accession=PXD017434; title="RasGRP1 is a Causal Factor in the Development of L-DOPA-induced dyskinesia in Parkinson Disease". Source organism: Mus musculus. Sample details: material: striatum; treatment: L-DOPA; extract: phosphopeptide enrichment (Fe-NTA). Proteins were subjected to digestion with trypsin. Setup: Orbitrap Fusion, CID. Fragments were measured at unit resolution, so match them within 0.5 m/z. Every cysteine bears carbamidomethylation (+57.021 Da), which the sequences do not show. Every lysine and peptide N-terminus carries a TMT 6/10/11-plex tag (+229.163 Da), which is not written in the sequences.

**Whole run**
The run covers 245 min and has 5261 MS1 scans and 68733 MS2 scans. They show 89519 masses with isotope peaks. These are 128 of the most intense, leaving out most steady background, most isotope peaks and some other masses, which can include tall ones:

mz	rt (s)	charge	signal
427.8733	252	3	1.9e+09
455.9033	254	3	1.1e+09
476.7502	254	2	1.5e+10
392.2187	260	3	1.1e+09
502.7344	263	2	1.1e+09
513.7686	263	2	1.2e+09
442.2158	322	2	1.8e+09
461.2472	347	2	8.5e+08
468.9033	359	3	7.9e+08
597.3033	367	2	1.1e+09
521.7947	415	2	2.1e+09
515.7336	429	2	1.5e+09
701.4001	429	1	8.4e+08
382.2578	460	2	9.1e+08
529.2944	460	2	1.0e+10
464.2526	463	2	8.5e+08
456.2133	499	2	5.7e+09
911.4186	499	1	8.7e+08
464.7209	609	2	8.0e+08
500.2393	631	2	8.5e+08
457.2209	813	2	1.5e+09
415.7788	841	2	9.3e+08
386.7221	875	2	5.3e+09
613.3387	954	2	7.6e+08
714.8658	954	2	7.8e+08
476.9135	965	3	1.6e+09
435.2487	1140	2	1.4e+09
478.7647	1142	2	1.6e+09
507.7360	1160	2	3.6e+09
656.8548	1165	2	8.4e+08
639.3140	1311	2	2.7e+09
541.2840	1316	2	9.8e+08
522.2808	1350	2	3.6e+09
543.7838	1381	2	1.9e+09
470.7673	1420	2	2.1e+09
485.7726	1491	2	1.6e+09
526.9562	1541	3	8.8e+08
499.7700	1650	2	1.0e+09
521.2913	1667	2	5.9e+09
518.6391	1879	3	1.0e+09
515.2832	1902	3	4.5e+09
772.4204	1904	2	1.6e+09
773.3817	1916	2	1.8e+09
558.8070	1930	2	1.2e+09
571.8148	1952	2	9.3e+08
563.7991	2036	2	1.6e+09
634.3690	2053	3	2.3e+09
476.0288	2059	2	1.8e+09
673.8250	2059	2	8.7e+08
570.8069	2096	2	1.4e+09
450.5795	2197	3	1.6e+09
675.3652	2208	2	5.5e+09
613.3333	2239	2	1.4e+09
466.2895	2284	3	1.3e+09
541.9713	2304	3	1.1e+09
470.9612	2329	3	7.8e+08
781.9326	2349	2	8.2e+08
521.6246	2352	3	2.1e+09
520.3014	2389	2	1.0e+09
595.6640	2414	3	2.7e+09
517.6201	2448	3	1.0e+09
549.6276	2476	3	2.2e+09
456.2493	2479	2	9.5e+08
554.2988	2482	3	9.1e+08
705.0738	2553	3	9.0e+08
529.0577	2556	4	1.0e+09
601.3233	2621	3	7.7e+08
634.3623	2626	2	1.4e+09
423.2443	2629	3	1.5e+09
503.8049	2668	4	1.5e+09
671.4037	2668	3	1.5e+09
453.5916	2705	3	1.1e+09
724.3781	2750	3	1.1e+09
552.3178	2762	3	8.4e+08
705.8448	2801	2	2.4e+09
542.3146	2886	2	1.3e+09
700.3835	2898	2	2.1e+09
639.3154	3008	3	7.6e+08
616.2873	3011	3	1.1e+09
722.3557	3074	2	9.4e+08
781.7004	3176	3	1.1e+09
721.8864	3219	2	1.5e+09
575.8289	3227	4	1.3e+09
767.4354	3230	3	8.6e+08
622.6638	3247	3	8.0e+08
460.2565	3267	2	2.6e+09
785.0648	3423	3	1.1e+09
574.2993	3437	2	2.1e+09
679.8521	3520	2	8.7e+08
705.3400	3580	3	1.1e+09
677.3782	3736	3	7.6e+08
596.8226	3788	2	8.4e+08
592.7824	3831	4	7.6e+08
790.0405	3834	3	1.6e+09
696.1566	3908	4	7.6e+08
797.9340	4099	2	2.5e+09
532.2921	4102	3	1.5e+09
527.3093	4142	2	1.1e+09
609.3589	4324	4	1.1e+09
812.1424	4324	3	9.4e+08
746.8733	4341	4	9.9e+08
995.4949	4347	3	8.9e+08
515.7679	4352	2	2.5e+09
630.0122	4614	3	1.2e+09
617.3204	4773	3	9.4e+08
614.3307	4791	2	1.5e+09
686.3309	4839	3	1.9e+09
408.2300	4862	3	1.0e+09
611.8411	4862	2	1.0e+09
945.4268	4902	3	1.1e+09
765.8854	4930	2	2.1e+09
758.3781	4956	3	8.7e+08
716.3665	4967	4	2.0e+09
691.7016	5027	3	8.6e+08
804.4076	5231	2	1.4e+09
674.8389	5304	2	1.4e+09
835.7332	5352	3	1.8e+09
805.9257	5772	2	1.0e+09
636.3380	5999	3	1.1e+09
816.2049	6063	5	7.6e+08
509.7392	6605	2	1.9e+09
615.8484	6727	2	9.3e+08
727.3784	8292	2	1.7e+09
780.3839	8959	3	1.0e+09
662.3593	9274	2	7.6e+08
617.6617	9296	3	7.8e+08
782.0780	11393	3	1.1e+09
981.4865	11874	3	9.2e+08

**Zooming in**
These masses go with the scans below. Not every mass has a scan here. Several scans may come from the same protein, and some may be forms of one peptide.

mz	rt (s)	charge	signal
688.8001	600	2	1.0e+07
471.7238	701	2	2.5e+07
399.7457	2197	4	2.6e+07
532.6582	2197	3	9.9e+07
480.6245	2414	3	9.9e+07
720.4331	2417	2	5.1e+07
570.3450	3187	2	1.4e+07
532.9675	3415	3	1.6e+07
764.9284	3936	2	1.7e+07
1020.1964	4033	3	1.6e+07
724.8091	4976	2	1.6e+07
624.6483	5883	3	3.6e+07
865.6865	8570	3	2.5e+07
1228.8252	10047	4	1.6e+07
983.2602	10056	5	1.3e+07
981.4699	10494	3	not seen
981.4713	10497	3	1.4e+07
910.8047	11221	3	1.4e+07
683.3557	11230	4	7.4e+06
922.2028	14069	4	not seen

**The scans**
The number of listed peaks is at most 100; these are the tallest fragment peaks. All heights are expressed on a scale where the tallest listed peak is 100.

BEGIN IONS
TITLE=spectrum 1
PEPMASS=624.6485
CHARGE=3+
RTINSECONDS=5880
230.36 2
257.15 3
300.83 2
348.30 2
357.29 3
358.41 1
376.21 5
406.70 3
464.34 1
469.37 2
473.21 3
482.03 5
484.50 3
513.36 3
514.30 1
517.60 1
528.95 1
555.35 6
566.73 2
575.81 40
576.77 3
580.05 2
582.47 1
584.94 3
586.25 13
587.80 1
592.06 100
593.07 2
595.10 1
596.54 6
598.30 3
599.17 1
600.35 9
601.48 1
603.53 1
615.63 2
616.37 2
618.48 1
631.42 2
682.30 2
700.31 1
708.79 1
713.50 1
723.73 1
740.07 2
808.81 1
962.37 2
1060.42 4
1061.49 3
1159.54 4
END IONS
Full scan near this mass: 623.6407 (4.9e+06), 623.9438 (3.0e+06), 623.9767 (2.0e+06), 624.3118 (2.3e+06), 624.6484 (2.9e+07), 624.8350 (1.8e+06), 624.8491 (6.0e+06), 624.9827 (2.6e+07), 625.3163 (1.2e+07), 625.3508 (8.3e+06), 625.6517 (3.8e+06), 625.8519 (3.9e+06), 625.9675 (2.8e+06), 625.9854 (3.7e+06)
Match: QGS[Phospho]FSEDVISHK (0.70); alternatively QGSFS[Phospho]EDVISHK (0.25)
Source protein: Microtubule-actin cross-linking factor 1, isoforms 1/2/3/4 (Macf1, Q9QXZ0)
What each peak is for the first candidate:
376.21  y1
513.36  y2
257.15  y2^2
600.35  y3
300.83  y3^2
357.29  y4^2
406.70  y5^2
1060.42  b7
1159.54  b8
962.37  b7-98
592.06  p-98^3
514.30  y2 13C
601.48  y3 13C

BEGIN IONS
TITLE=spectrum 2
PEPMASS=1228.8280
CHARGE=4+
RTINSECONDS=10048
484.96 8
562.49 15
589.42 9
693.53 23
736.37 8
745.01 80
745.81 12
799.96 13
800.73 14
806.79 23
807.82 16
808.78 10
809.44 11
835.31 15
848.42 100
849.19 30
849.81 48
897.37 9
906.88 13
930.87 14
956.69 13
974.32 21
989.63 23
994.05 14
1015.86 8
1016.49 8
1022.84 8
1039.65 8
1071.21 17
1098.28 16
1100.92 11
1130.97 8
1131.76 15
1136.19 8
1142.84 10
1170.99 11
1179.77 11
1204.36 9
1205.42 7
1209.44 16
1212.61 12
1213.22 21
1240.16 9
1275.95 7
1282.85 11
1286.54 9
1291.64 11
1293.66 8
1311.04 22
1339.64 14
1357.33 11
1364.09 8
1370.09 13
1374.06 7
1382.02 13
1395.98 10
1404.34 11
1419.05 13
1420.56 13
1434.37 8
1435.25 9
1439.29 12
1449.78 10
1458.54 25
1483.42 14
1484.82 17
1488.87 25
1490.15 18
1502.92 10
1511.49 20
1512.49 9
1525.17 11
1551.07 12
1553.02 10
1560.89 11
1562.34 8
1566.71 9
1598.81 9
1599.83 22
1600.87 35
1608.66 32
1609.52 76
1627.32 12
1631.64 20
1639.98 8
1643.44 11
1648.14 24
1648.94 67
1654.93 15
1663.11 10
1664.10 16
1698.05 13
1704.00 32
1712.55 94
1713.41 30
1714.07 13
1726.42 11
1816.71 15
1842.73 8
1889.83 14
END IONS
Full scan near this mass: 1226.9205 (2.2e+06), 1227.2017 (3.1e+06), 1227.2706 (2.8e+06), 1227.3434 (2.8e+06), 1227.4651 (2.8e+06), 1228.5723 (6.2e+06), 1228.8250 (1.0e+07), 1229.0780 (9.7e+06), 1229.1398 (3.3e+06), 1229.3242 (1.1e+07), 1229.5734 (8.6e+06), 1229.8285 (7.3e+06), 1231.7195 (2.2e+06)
Match: YGTELNQGDMKPPSYDS[Phospho]DEGNETEVQPQQNSQLMWK isolated at M+1 (0.35); alternatively YGTELNQGDMKPPS[Phospho]YDSDEGNETEVQPQQNSQLMWK isolated at M+1 (0.25); alternatively YGTELNQGDMKPPSY[Phospho]DSDEGNETEVQPQQNSQLMWK isolated at M+1 (0.15); alternatively YGTELNQGDMKPPSYDSDEGNET[Phospho]EVQPQQNSQLMWK isolated at M+1 (0.05); alternatively anything else (0.20)
Source protein: Striatin (Strn, O55106)
What each peak is for the first candidate:
562.49  y2
693.53  y3
1488.87  y10
745.01  y10^2
1608.66  y25^2
848.42  b11^2
897.37  b12^2
1712.55  b26^2
1698.05  y12-18
1511.49  y24-98^2 or y23^2
1204.36  p-98^4

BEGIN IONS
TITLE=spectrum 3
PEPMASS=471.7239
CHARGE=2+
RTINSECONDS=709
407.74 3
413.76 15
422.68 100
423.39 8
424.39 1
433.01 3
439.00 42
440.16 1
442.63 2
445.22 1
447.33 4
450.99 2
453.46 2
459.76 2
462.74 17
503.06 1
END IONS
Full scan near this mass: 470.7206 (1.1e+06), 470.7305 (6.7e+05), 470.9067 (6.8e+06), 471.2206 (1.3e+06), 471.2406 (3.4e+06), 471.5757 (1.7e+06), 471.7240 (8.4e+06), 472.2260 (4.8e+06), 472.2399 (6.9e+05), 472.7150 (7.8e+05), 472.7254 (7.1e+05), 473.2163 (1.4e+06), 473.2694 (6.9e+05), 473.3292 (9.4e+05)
Match: unassigned

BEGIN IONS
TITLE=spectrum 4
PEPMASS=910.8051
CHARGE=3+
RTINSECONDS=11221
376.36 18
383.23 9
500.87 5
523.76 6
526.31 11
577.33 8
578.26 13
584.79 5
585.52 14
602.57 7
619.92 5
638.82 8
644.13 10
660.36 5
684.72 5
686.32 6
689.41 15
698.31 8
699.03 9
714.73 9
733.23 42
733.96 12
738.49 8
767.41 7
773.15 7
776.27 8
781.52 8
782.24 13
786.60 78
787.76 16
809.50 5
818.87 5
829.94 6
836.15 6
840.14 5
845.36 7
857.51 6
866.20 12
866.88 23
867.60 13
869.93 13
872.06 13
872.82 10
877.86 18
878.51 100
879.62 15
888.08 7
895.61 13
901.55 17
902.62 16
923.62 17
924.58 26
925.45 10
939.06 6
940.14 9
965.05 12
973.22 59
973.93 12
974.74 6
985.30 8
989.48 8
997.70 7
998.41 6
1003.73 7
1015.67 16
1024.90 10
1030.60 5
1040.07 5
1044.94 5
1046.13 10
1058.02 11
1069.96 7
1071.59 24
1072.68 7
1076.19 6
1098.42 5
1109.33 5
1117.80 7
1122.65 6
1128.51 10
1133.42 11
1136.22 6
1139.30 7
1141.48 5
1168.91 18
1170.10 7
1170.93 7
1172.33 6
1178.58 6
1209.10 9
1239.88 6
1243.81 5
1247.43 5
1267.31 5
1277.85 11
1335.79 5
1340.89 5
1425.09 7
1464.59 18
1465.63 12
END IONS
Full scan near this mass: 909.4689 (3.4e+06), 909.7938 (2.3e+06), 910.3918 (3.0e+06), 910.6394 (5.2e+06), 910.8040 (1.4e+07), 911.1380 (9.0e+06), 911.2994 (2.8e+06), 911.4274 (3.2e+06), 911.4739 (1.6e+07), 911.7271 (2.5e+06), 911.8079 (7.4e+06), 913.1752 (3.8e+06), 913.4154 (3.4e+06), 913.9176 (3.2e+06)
Match: DTQDIVHDLES[Phospho]PGIDPSIIK (0.95)
Source protein: Microtubule-actin cross-linking factor 1, isoforms 1/2/3/4 (Macf1, Q9QXZ0)
What each peak is:
376.36  y1
602.57  y3
786.60  y5
1071.59  y8
1168.91  y9
1335.79  y10
733.23  y11^2
965.05  y15^2
782.24  b11^2
973.22  b15^2
997.70  y7-17
781.52  b12-98^2
689.41  b4 or y4
866.88  b14-98^2 or y14-98^2
901.55  y6 or b6
878.51  p-98^3
787.76  y5 13C
1170.10  y9 13C

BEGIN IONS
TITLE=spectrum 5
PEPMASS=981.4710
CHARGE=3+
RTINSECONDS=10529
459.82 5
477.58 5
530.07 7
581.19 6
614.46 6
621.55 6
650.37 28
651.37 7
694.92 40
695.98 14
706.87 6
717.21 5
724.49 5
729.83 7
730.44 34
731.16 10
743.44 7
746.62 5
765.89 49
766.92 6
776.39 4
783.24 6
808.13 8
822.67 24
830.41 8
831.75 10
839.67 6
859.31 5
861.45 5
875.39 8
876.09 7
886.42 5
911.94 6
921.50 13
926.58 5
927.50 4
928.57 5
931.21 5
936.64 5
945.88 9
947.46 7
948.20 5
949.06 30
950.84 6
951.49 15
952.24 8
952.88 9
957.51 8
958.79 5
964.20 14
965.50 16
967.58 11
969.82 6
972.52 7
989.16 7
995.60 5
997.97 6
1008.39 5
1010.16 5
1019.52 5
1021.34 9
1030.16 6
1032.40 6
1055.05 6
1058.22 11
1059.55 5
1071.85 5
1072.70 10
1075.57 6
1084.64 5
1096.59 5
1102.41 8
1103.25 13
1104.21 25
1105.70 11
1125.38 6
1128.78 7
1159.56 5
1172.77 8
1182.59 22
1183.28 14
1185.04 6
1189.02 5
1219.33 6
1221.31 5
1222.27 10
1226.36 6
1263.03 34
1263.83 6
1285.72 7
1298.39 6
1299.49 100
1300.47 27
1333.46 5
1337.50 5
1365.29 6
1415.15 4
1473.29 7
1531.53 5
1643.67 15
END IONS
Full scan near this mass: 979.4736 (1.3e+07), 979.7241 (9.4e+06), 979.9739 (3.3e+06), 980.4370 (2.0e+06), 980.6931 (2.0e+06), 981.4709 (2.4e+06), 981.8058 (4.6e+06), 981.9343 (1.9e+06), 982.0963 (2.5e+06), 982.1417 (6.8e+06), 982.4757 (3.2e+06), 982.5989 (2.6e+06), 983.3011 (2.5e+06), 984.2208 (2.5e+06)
Match: EPTSVSDSENIAAIPS[Phospho]PVTS[Phospho]PVLSR (0.40); alternatively EPTSVSDSENIAAIPS[Phospho]PVTSPVLS[Phospho]R (0.30); alternatively EPTSVSDSENIAAIPSPVTS[Phospho]PVLS[Phospho]R (0.10); alternatively anything else (0.20)
Source protein: Phospholipase DDHD1 (Ddhd1, Q80YA3), if the peptide is right
What each peak is for the first candidate:
1299.49  y11
650.37  y11^2
706.87  y12^2
743.44  b5
830.41  b6
1032.40  b8
694.92  b11^2
730.44  b12^2
765.89  b13^2
1643.67  b14
822.67  b14^2
1103.25  b19^2
921.50  y8-17
949.06  p-98^3
1300.47  y11 13C

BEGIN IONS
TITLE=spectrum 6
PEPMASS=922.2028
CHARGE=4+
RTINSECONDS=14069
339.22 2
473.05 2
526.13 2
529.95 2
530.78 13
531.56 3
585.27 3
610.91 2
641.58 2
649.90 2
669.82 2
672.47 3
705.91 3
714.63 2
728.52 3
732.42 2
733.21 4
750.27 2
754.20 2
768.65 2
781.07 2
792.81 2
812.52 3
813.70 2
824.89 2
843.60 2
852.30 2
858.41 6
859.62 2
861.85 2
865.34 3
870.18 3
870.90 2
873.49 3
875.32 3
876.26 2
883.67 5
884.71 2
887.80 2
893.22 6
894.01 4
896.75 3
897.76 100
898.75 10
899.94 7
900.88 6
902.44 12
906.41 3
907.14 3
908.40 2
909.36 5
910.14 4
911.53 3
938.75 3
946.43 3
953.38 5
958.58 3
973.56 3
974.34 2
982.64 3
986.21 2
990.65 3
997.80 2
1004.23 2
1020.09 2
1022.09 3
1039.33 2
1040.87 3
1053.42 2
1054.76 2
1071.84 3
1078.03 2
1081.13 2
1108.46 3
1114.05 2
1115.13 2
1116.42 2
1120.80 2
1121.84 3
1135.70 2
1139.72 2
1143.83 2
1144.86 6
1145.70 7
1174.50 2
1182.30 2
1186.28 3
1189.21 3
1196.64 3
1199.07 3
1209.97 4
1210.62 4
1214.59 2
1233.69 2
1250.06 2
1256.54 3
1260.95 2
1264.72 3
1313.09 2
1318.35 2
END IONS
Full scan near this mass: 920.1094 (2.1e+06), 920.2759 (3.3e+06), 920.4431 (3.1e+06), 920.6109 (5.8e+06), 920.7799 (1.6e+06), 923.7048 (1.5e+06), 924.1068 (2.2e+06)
Match: no reliable match

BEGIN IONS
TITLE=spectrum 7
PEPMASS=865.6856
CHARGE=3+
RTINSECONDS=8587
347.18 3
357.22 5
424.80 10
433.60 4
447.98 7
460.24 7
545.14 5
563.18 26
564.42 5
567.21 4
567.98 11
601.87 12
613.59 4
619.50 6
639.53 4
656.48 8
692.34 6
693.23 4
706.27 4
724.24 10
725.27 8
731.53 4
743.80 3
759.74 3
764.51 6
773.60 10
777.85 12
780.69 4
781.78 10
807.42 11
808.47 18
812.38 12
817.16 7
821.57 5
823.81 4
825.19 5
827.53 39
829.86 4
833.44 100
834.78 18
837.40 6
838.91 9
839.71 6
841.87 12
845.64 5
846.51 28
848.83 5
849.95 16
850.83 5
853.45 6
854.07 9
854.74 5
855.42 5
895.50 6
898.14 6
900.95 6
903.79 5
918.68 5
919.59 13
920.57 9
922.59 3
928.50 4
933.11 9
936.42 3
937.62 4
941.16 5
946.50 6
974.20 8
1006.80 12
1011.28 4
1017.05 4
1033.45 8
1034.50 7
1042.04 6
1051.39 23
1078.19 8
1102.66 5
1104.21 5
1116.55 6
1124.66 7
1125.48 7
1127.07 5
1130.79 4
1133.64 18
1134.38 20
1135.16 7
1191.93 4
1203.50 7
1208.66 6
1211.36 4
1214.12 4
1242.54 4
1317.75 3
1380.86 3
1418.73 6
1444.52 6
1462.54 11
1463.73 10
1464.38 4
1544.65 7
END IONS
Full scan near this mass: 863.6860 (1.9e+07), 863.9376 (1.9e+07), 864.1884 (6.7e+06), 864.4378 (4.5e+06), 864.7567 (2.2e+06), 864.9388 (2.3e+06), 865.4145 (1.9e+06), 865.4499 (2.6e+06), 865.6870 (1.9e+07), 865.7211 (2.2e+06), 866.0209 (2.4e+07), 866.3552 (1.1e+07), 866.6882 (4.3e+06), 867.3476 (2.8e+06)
Match: FLESAAADVS[Phospho]DEDEDEDTDGR (0.99)
Source protein: Striatin (Strn, O55106)
What each peak is:
563.18  y5
692.34  y6
807.42  y7
936.42  y8
1051.39  y9
1462.54  y12
838.91  y14^2
619.50  b3
424.80  b6^2
919.59  b7
1133.64  b9
1017.05  b16^2
1033.45  y9-18
1444.52  y12-18
601.87  b10-98^2
1317.75  b11-98
724.24  b12-98^2
833.44  p-98^3
920.57  b7 13C
1034.50  y9-18 13C
1463.73  y12 13C

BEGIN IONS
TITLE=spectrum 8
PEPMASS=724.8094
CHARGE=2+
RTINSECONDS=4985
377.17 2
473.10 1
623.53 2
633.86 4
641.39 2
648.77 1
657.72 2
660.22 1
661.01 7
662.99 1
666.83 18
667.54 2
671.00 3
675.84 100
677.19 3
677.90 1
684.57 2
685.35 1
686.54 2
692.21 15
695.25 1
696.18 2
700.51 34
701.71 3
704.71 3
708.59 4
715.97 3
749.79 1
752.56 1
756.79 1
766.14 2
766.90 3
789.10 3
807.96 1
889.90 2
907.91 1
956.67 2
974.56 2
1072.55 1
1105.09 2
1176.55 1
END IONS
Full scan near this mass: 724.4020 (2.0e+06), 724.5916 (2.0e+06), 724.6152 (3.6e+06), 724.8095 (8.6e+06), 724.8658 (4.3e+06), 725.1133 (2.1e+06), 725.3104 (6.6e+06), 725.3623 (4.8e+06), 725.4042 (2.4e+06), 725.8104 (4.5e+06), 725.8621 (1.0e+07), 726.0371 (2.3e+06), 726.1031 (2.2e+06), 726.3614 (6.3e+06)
Match: DLNS[Phospho]SMDMAR (0.40); alternatively DLNSS[Phospho]MDMAR (0.35); alternatively anything else (0.25)
Source protein: a variant or close relative of Ras/Rap GTPase-activating protein SynGAP (Syngap1, F6SEU4), if the peptide is right
What each peak is for the first candidate:
692.21  y6-18
641.39  b4-98
1176.55  b9-98
675.84  p-98^2
715.97  p-18^2

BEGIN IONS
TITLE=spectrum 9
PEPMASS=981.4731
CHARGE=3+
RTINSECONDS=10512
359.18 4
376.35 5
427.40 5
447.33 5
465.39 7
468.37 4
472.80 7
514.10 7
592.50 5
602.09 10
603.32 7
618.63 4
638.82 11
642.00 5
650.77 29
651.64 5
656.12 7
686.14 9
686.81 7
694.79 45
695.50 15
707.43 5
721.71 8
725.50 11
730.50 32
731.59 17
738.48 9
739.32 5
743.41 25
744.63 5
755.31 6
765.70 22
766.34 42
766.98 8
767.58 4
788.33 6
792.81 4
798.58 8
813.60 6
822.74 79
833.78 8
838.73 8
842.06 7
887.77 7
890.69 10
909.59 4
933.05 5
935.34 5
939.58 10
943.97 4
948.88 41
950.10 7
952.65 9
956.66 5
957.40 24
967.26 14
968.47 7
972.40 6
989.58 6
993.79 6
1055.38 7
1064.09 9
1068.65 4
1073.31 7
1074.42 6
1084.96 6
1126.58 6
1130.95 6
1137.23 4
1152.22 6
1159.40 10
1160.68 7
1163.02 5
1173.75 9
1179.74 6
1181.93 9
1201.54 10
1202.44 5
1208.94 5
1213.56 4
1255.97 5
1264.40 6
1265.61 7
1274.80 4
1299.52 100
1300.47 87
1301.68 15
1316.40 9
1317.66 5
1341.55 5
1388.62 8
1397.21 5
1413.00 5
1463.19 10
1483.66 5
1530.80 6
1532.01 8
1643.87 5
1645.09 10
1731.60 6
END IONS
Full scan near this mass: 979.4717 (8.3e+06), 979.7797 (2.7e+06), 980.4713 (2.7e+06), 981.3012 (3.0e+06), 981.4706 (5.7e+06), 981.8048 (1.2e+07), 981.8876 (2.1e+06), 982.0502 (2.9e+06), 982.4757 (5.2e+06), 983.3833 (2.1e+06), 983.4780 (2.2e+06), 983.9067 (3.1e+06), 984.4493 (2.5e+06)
Match: EPTSVSDSENIAAIPS[Phospho]PVTS[Phospho]PVLSR (0.45); alternatively EPTSVSDSENIAAIPSPVT[Phospho]S[Phospho]PVLSR (0.15); alternatively EPTSVSDSENIAAIPSPVTS[Phospho]PVLS[Phospho]R (0.10); alternatively EPTSVSDSENIAAIPS[Phospho]PVTSPVLS[Phospho]R (0.10); alternatively anything else (0.20)
Source protein: Phospholipase DDHD1 (Ddhd1, Q80YA3)
What each peak is for the first candidate:
738.48  y6
602.09  y10^2
1299.52  y11
650.77  y11^2
1483.66  y13
359.18  b1
743.41  b5
1388.62  b11
694.79  b11^2
730.50  b12^2
1530.80  b13
766.34  b13^2
1643.87  b14
822.74  b14^2
1201.54  y11-98
725.50  b5-18
948.88  p-98^3
739.32  y6 13C
1300.47  y11 13C

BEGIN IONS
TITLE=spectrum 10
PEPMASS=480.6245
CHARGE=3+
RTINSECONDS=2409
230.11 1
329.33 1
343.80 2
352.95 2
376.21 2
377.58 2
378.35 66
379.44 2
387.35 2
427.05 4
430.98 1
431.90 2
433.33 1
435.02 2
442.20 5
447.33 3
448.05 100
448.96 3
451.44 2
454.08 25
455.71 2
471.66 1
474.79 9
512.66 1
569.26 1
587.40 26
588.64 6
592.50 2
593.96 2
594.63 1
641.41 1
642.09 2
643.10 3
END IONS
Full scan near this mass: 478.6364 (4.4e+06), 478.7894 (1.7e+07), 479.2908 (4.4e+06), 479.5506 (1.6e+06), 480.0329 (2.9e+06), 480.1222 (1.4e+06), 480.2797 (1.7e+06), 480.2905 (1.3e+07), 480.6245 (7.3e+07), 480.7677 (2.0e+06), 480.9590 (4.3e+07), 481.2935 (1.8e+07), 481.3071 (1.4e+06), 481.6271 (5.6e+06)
Match: KS[Phospho]VPGGK (0.95)
Source protein: Ras/Rap GTPase-activating protein SynGAP (Syngap1, F6SEU4)
What each peak is:
455.71  b5-98^2
378.35  b3-98^2 or y6-98^2
587.40  y4 or b1
448.05  p-98^3
474.79  p-18^3

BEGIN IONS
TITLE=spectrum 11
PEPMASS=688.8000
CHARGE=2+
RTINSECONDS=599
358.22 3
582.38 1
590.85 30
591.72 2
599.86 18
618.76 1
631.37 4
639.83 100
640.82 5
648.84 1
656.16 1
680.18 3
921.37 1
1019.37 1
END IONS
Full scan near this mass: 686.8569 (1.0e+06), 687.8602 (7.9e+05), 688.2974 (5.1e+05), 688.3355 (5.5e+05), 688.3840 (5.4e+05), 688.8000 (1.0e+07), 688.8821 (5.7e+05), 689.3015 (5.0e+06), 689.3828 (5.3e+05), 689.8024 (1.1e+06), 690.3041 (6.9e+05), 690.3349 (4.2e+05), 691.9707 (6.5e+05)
Match: QPS[Phospho]RQS[Phospho]ER (0.60); alternatively anything else (0.40)
Source protein: Ras/Rap GTPase-activating protein SynGAP (Syngap1, F6SEU4), if the peptide is right
What each peak is:
358.22  b1
921.37  y7-98
639.83  p-98^2

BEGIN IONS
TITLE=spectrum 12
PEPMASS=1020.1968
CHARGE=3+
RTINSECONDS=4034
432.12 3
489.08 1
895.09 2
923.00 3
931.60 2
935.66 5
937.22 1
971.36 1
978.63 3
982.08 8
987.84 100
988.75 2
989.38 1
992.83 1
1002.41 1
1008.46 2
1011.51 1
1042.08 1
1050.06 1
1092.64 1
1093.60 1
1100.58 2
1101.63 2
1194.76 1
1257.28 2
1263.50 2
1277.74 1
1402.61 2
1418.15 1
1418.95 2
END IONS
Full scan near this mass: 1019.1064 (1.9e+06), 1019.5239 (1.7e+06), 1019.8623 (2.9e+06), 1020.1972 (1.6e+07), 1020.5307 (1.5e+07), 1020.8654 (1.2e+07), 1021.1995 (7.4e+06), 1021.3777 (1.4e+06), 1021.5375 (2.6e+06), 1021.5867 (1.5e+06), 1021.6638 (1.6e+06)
Match: SQEPISNDQKVS[Phospho]DDDKEK (0.75); alternatively SQEPIS[Phospho]NDQKVSDDDKEK (0.10); alternatively anything else (0.15)
Source protein: Protein LYRIC (Mtdh, Q80WJ7)
What each peak is for the first candidate:
432.12  y3^2
987.84  p-98^3

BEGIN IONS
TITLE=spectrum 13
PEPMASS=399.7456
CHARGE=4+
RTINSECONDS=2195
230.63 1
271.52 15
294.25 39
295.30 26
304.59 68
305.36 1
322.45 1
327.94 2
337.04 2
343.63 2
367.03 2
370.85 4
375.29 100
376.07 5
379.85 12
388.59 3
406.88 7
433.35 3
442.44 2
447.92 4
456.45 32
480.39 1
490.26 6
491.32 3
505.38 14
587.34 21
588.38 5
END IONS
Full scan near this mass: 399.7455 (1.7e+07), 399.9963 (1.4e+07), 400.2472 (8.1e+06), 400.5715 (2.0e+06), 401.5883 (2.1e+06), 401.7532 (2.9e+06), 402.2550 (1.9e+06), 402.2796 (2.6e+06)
Match: RKS[Phospho]VPGGK (0.85); alternatively anything else (0.15)
Source protein: Ras/Rap GTPase-activating protein SynGAP (Syngap1, F6SEU4)
What each peak is:
433.35  y2
490.26  y3
587.34  y4
294.25  y4^2
505.38  b4^2
406.88  b3-98^2
456.45  b4-98^2
375.29  p-98^4
491.32  y3 13C
588.38  y4 13C

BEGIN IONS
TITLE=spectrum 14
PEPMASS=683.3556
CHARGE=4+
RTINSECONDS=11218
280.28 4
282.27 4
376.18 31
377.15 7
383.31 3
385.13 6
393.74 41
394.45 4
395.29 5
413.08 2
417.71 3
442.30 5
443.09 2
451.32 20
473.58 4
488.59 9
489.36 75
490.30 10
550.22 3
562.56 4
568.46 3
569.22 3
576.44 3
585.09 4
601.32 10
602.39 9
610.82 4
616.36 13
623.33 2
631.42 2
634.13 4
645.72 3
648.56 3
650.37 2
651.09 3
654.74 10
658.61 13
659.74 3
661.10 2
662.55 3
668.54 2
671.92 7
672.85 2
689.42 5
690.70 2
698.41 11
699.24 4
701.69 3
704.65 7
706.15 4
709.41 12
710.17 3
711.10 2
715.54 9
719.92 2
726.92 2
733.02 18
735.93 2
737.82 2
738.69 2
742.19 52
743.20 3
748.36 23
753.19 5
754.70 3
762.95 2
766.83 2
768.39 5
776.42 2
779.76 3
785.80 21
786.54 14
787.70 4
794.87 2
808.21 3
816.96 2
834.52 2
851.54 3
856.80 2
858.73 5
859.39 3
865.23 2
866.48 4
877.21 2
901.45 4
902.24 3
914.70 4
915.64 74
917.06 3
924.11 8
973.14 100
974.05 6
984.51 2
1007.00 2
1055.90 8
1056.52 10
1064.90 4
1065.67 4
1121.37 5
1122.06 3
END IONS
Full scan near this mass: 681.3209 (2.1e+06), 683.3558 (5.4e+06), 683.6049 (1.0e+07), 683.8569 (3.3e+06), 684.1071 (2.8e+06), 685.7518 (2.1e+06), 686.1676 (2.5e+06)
Same neutral mass as scan 4, at another charge and at about the same time. Shared peaks include scan 4's b15^2, y1 and y5.
Match: DTQDIVHDLES[Phospho]PGIDPSIIK (0.80); alternatively DT[Phospho]QDIVHDLESPGIDPSIIK (0.15)
Source protein: Microtubule-actin cross-linking factor 1, isoforms 1/2/3/4 (Macf1, Q9QXZ0)
What each peak is for the first candidate:
376.18  y1
489.36  y2
786.54  y5
393.74  y5^2
698.41  b10^2
973.14  b15^2
924.11  b15-98^2
451.32  y6^2 or b6^2
733.02  y11^2 or b11-98^2
915.64  y14^2 or b14^2
377.15  y1 13C
490.30  y2 13C
787.70  y5 13C

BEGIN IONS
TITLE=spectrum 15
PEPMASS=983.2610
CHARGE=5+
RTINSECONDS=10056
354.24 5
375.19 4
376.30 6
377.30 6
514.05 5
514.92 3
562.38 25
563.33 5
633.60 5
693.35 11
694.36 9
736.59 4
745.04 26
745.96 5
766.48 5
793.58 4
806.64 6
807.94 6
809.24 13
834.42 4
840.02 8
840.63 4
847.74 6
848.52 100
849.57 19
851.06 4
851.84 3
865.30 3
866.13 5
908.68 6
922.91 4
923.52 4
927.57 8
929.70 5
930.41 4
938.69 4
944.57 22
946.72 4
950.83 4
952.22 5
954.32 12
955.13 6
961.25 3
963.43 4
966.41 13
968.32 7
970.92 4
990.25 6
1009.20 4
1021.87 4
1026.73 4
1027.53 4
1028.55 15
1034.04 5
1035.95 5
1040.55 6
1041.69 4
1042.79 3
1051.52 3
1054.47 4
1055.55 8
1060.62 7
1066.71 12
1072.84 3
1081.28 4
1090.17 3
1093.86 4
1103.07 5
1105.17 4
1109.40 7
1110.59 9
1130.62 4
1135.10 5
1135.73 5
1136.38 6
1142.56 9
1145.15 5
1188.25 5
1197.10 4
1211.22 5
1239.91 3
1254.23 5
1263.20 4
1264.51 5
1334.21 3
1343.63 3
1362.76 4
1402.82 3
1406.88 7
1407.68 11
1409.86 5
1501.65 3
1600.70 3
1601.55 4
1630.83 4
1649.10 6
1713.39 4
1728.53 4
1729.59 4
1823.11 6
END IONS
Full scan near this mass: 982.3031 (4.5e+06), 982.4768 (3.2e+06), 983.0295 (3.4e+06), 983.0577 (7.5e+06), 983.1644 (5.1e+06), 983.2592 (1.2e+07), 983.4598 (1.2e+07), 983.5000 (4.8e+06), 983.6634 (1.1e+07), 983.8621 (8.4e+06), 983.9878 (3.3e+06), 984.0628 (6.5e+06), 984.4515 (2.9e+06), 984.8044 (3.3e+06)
Match: YGTELNQGDMKPPS[Phospho]YDSDEGNETEVQPQQNSQLMWK isolated at M+1 (0.30); alternatively YGTELNQGDMKPPSY[Phospho]DSDEGNETEVQPQQNSQLMWK isolated at M+1 (0.20); alternatively YGTELNQGDMKPPSYDS[Phospho]DEGNETEVQPQQNSQLMWK isolated at M+1 (0.15); alternatively YGTELNQGDMKPPSYDSDEGNET[Phospho]EVQPQQNSQLMWK isolated at M+1 (0.15); alternatively anything else (0.20)
Source protein: Striatin (Strn, O55106), if the peptide is right
What each peak is for the first candidate:
376.30  y1
562.38  y2
693.35  y3
1135.73  y7
745.04  y10^2
809.24  y11^2
1188.25  y18^2
848.52  b11^2
1110.59  b15^2
563.33  y2 13C

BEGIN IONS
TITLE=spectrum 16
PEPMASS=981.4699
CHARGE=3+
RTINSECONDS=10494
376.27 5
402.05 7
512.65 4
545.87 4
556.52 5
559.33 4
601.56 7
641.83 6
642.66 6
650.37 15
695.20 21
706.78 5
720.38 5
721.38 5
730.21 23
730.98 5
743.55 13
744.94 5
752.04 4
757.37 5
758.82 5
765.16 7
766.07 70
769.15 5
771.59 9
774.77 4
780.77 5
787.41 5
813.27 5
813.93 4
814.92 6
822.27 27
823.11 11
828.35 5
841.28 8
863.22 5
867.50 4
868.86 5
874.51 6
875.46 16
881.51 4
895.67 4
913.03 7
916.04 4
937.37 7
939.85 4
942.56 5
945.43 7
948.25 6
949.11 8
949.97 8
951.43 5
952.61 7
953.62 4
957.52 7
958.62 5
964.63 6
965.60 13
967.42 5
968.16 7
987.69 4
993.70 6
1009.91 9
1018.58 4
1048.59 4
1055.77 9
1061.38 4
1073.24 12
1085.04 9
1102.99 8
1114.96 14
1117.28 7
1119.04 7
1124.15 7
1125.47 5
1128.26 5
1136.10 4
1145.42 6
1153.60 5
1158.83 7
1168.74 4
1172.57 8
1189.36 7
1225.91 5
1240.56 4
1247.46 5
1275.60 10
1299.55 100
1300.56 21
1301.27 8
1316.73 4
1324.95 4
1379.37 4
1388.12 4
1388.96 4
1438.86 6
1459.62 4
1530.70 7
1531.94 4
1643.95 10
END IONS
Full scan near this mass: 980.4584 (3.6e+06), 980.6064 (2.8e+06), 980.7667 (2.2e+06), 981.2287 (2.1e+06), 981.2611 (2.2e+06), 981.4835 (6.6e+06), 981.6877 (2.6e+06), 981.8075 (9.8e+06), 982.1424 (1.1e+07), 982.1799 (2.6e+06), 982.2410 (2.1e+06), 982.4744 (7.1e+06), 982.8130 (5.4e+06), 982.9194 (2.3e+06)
Match: EPTSVSDSENIAAIPS[Phospho]PVTS[Phospho]PVLSR (0.55); alternatively EPTSVSDSENIAAIPS[Phospho]PVTSPVLS[Phospho]R (0.25); alternatively anything else (0.20)
Source protein: Phospholipase DDHD1 (Ddhd1, Q80YA3)
What each peak is for the first candidate:
1299.55  y11
650.37  y11^2
743.55  b5
1275.60  b10
695.20  b11^2
1459.62  b12
730.21  b12^2
1530.70  b13
766.07  b13^2
1643.95  b14
1102.99  b19^2
720.38  y6-18
822.27  b14^2 or y7-17
949.11  p-98^3
1300.56  y11 13C

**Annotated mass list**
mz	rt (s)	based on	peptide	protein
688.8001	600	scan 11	QPS[Phospho]RQS[Phospho]ER (uncertain)	Syngap1, if the peptide is right
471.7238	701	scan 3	not assigned	-
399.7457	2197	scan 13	RKS[Phospho]VPGGK	Syngap1
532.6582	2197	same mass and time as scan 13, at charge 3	RKS[Phospho]VPGGK	Syngap1
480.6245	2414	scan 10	KS[Phospho]VPGGK	Syngap1
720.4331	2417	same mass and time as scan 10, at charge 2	KS[Phospho]VPGGK	Syngap1
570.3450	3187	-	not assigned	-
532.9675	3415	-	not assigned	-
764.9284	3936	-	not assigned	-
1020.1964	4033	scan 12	SQEPISNDQKVS[Phospho]DDDKEK (site uncertain)	Mtdh
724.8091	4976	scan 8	DLNS[Phospho]SMDMAR (only a guess)	a variant or close relative of Syngap1, if the peptide is right
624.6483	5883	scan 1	QGS[Phospho]FSEDVISHK (site uncertain)	Macf1
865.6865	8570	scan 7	FLESAAADVS[Phospho]DEDEDEDTDGR	Strn
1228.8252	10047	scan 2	YGTELNQGDMKPPSYDS[Phospho]DEGNETEVQPQQNSQLMWK isolated at M+1 (site uncertain)	Strn
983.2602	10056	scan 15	YGTELNQGDMKPPS[Phospho]YDSDEGNETEVQPQQNSQLMWK isolated at M+1 (only a guess)	Strn, if the peptide is right
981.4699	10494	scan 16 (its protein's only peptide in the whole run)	EPTSVSDSENIAAIPS[Phospho]PVTS[Phospho]PVLSR (site uncertain)	Ddhd1 (rests on one peptide)
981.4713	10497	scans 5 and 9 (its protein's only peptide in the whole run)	EPTSVSDSENIAAIPS[Phospho]PVTS[Phospho]PVLSR (site uncertain)	Ddhd1 (rests on one peptide)
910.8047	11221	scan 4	DTQDIVHDLES[Phospho]PGIDPSIIK	Macf1
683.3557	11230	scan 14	DTQDIVHDLES[Phospho]PGIDPSIIK (site uncertain)	Macf1
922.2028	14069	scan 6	not assigned	-

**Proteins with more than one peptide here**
- Scans 1, 4 and 14: 2 peptides of Microtubule-actin cross-linking factor 1, isoforms 1/2/3/4 (Macf1, Q9QXZ0). These scans cover residues 3887-3898 and 5978-5997 of its 7354 residues.
- Scans 2 and 7: 2 peptides of Striatin (Strn, O55106). These scans cover residues 121-156 and 236-256 of its 780 residues. Scan 15 may belong here too.
- Scans 10 and 13: 2 peptides of Ras/Rap GTPase-activating protein SynGAP (Syngap1, F6SEU4). These scans cover residues 107-114 of its 1340 residues. Scans 8 and 11 may belong here too.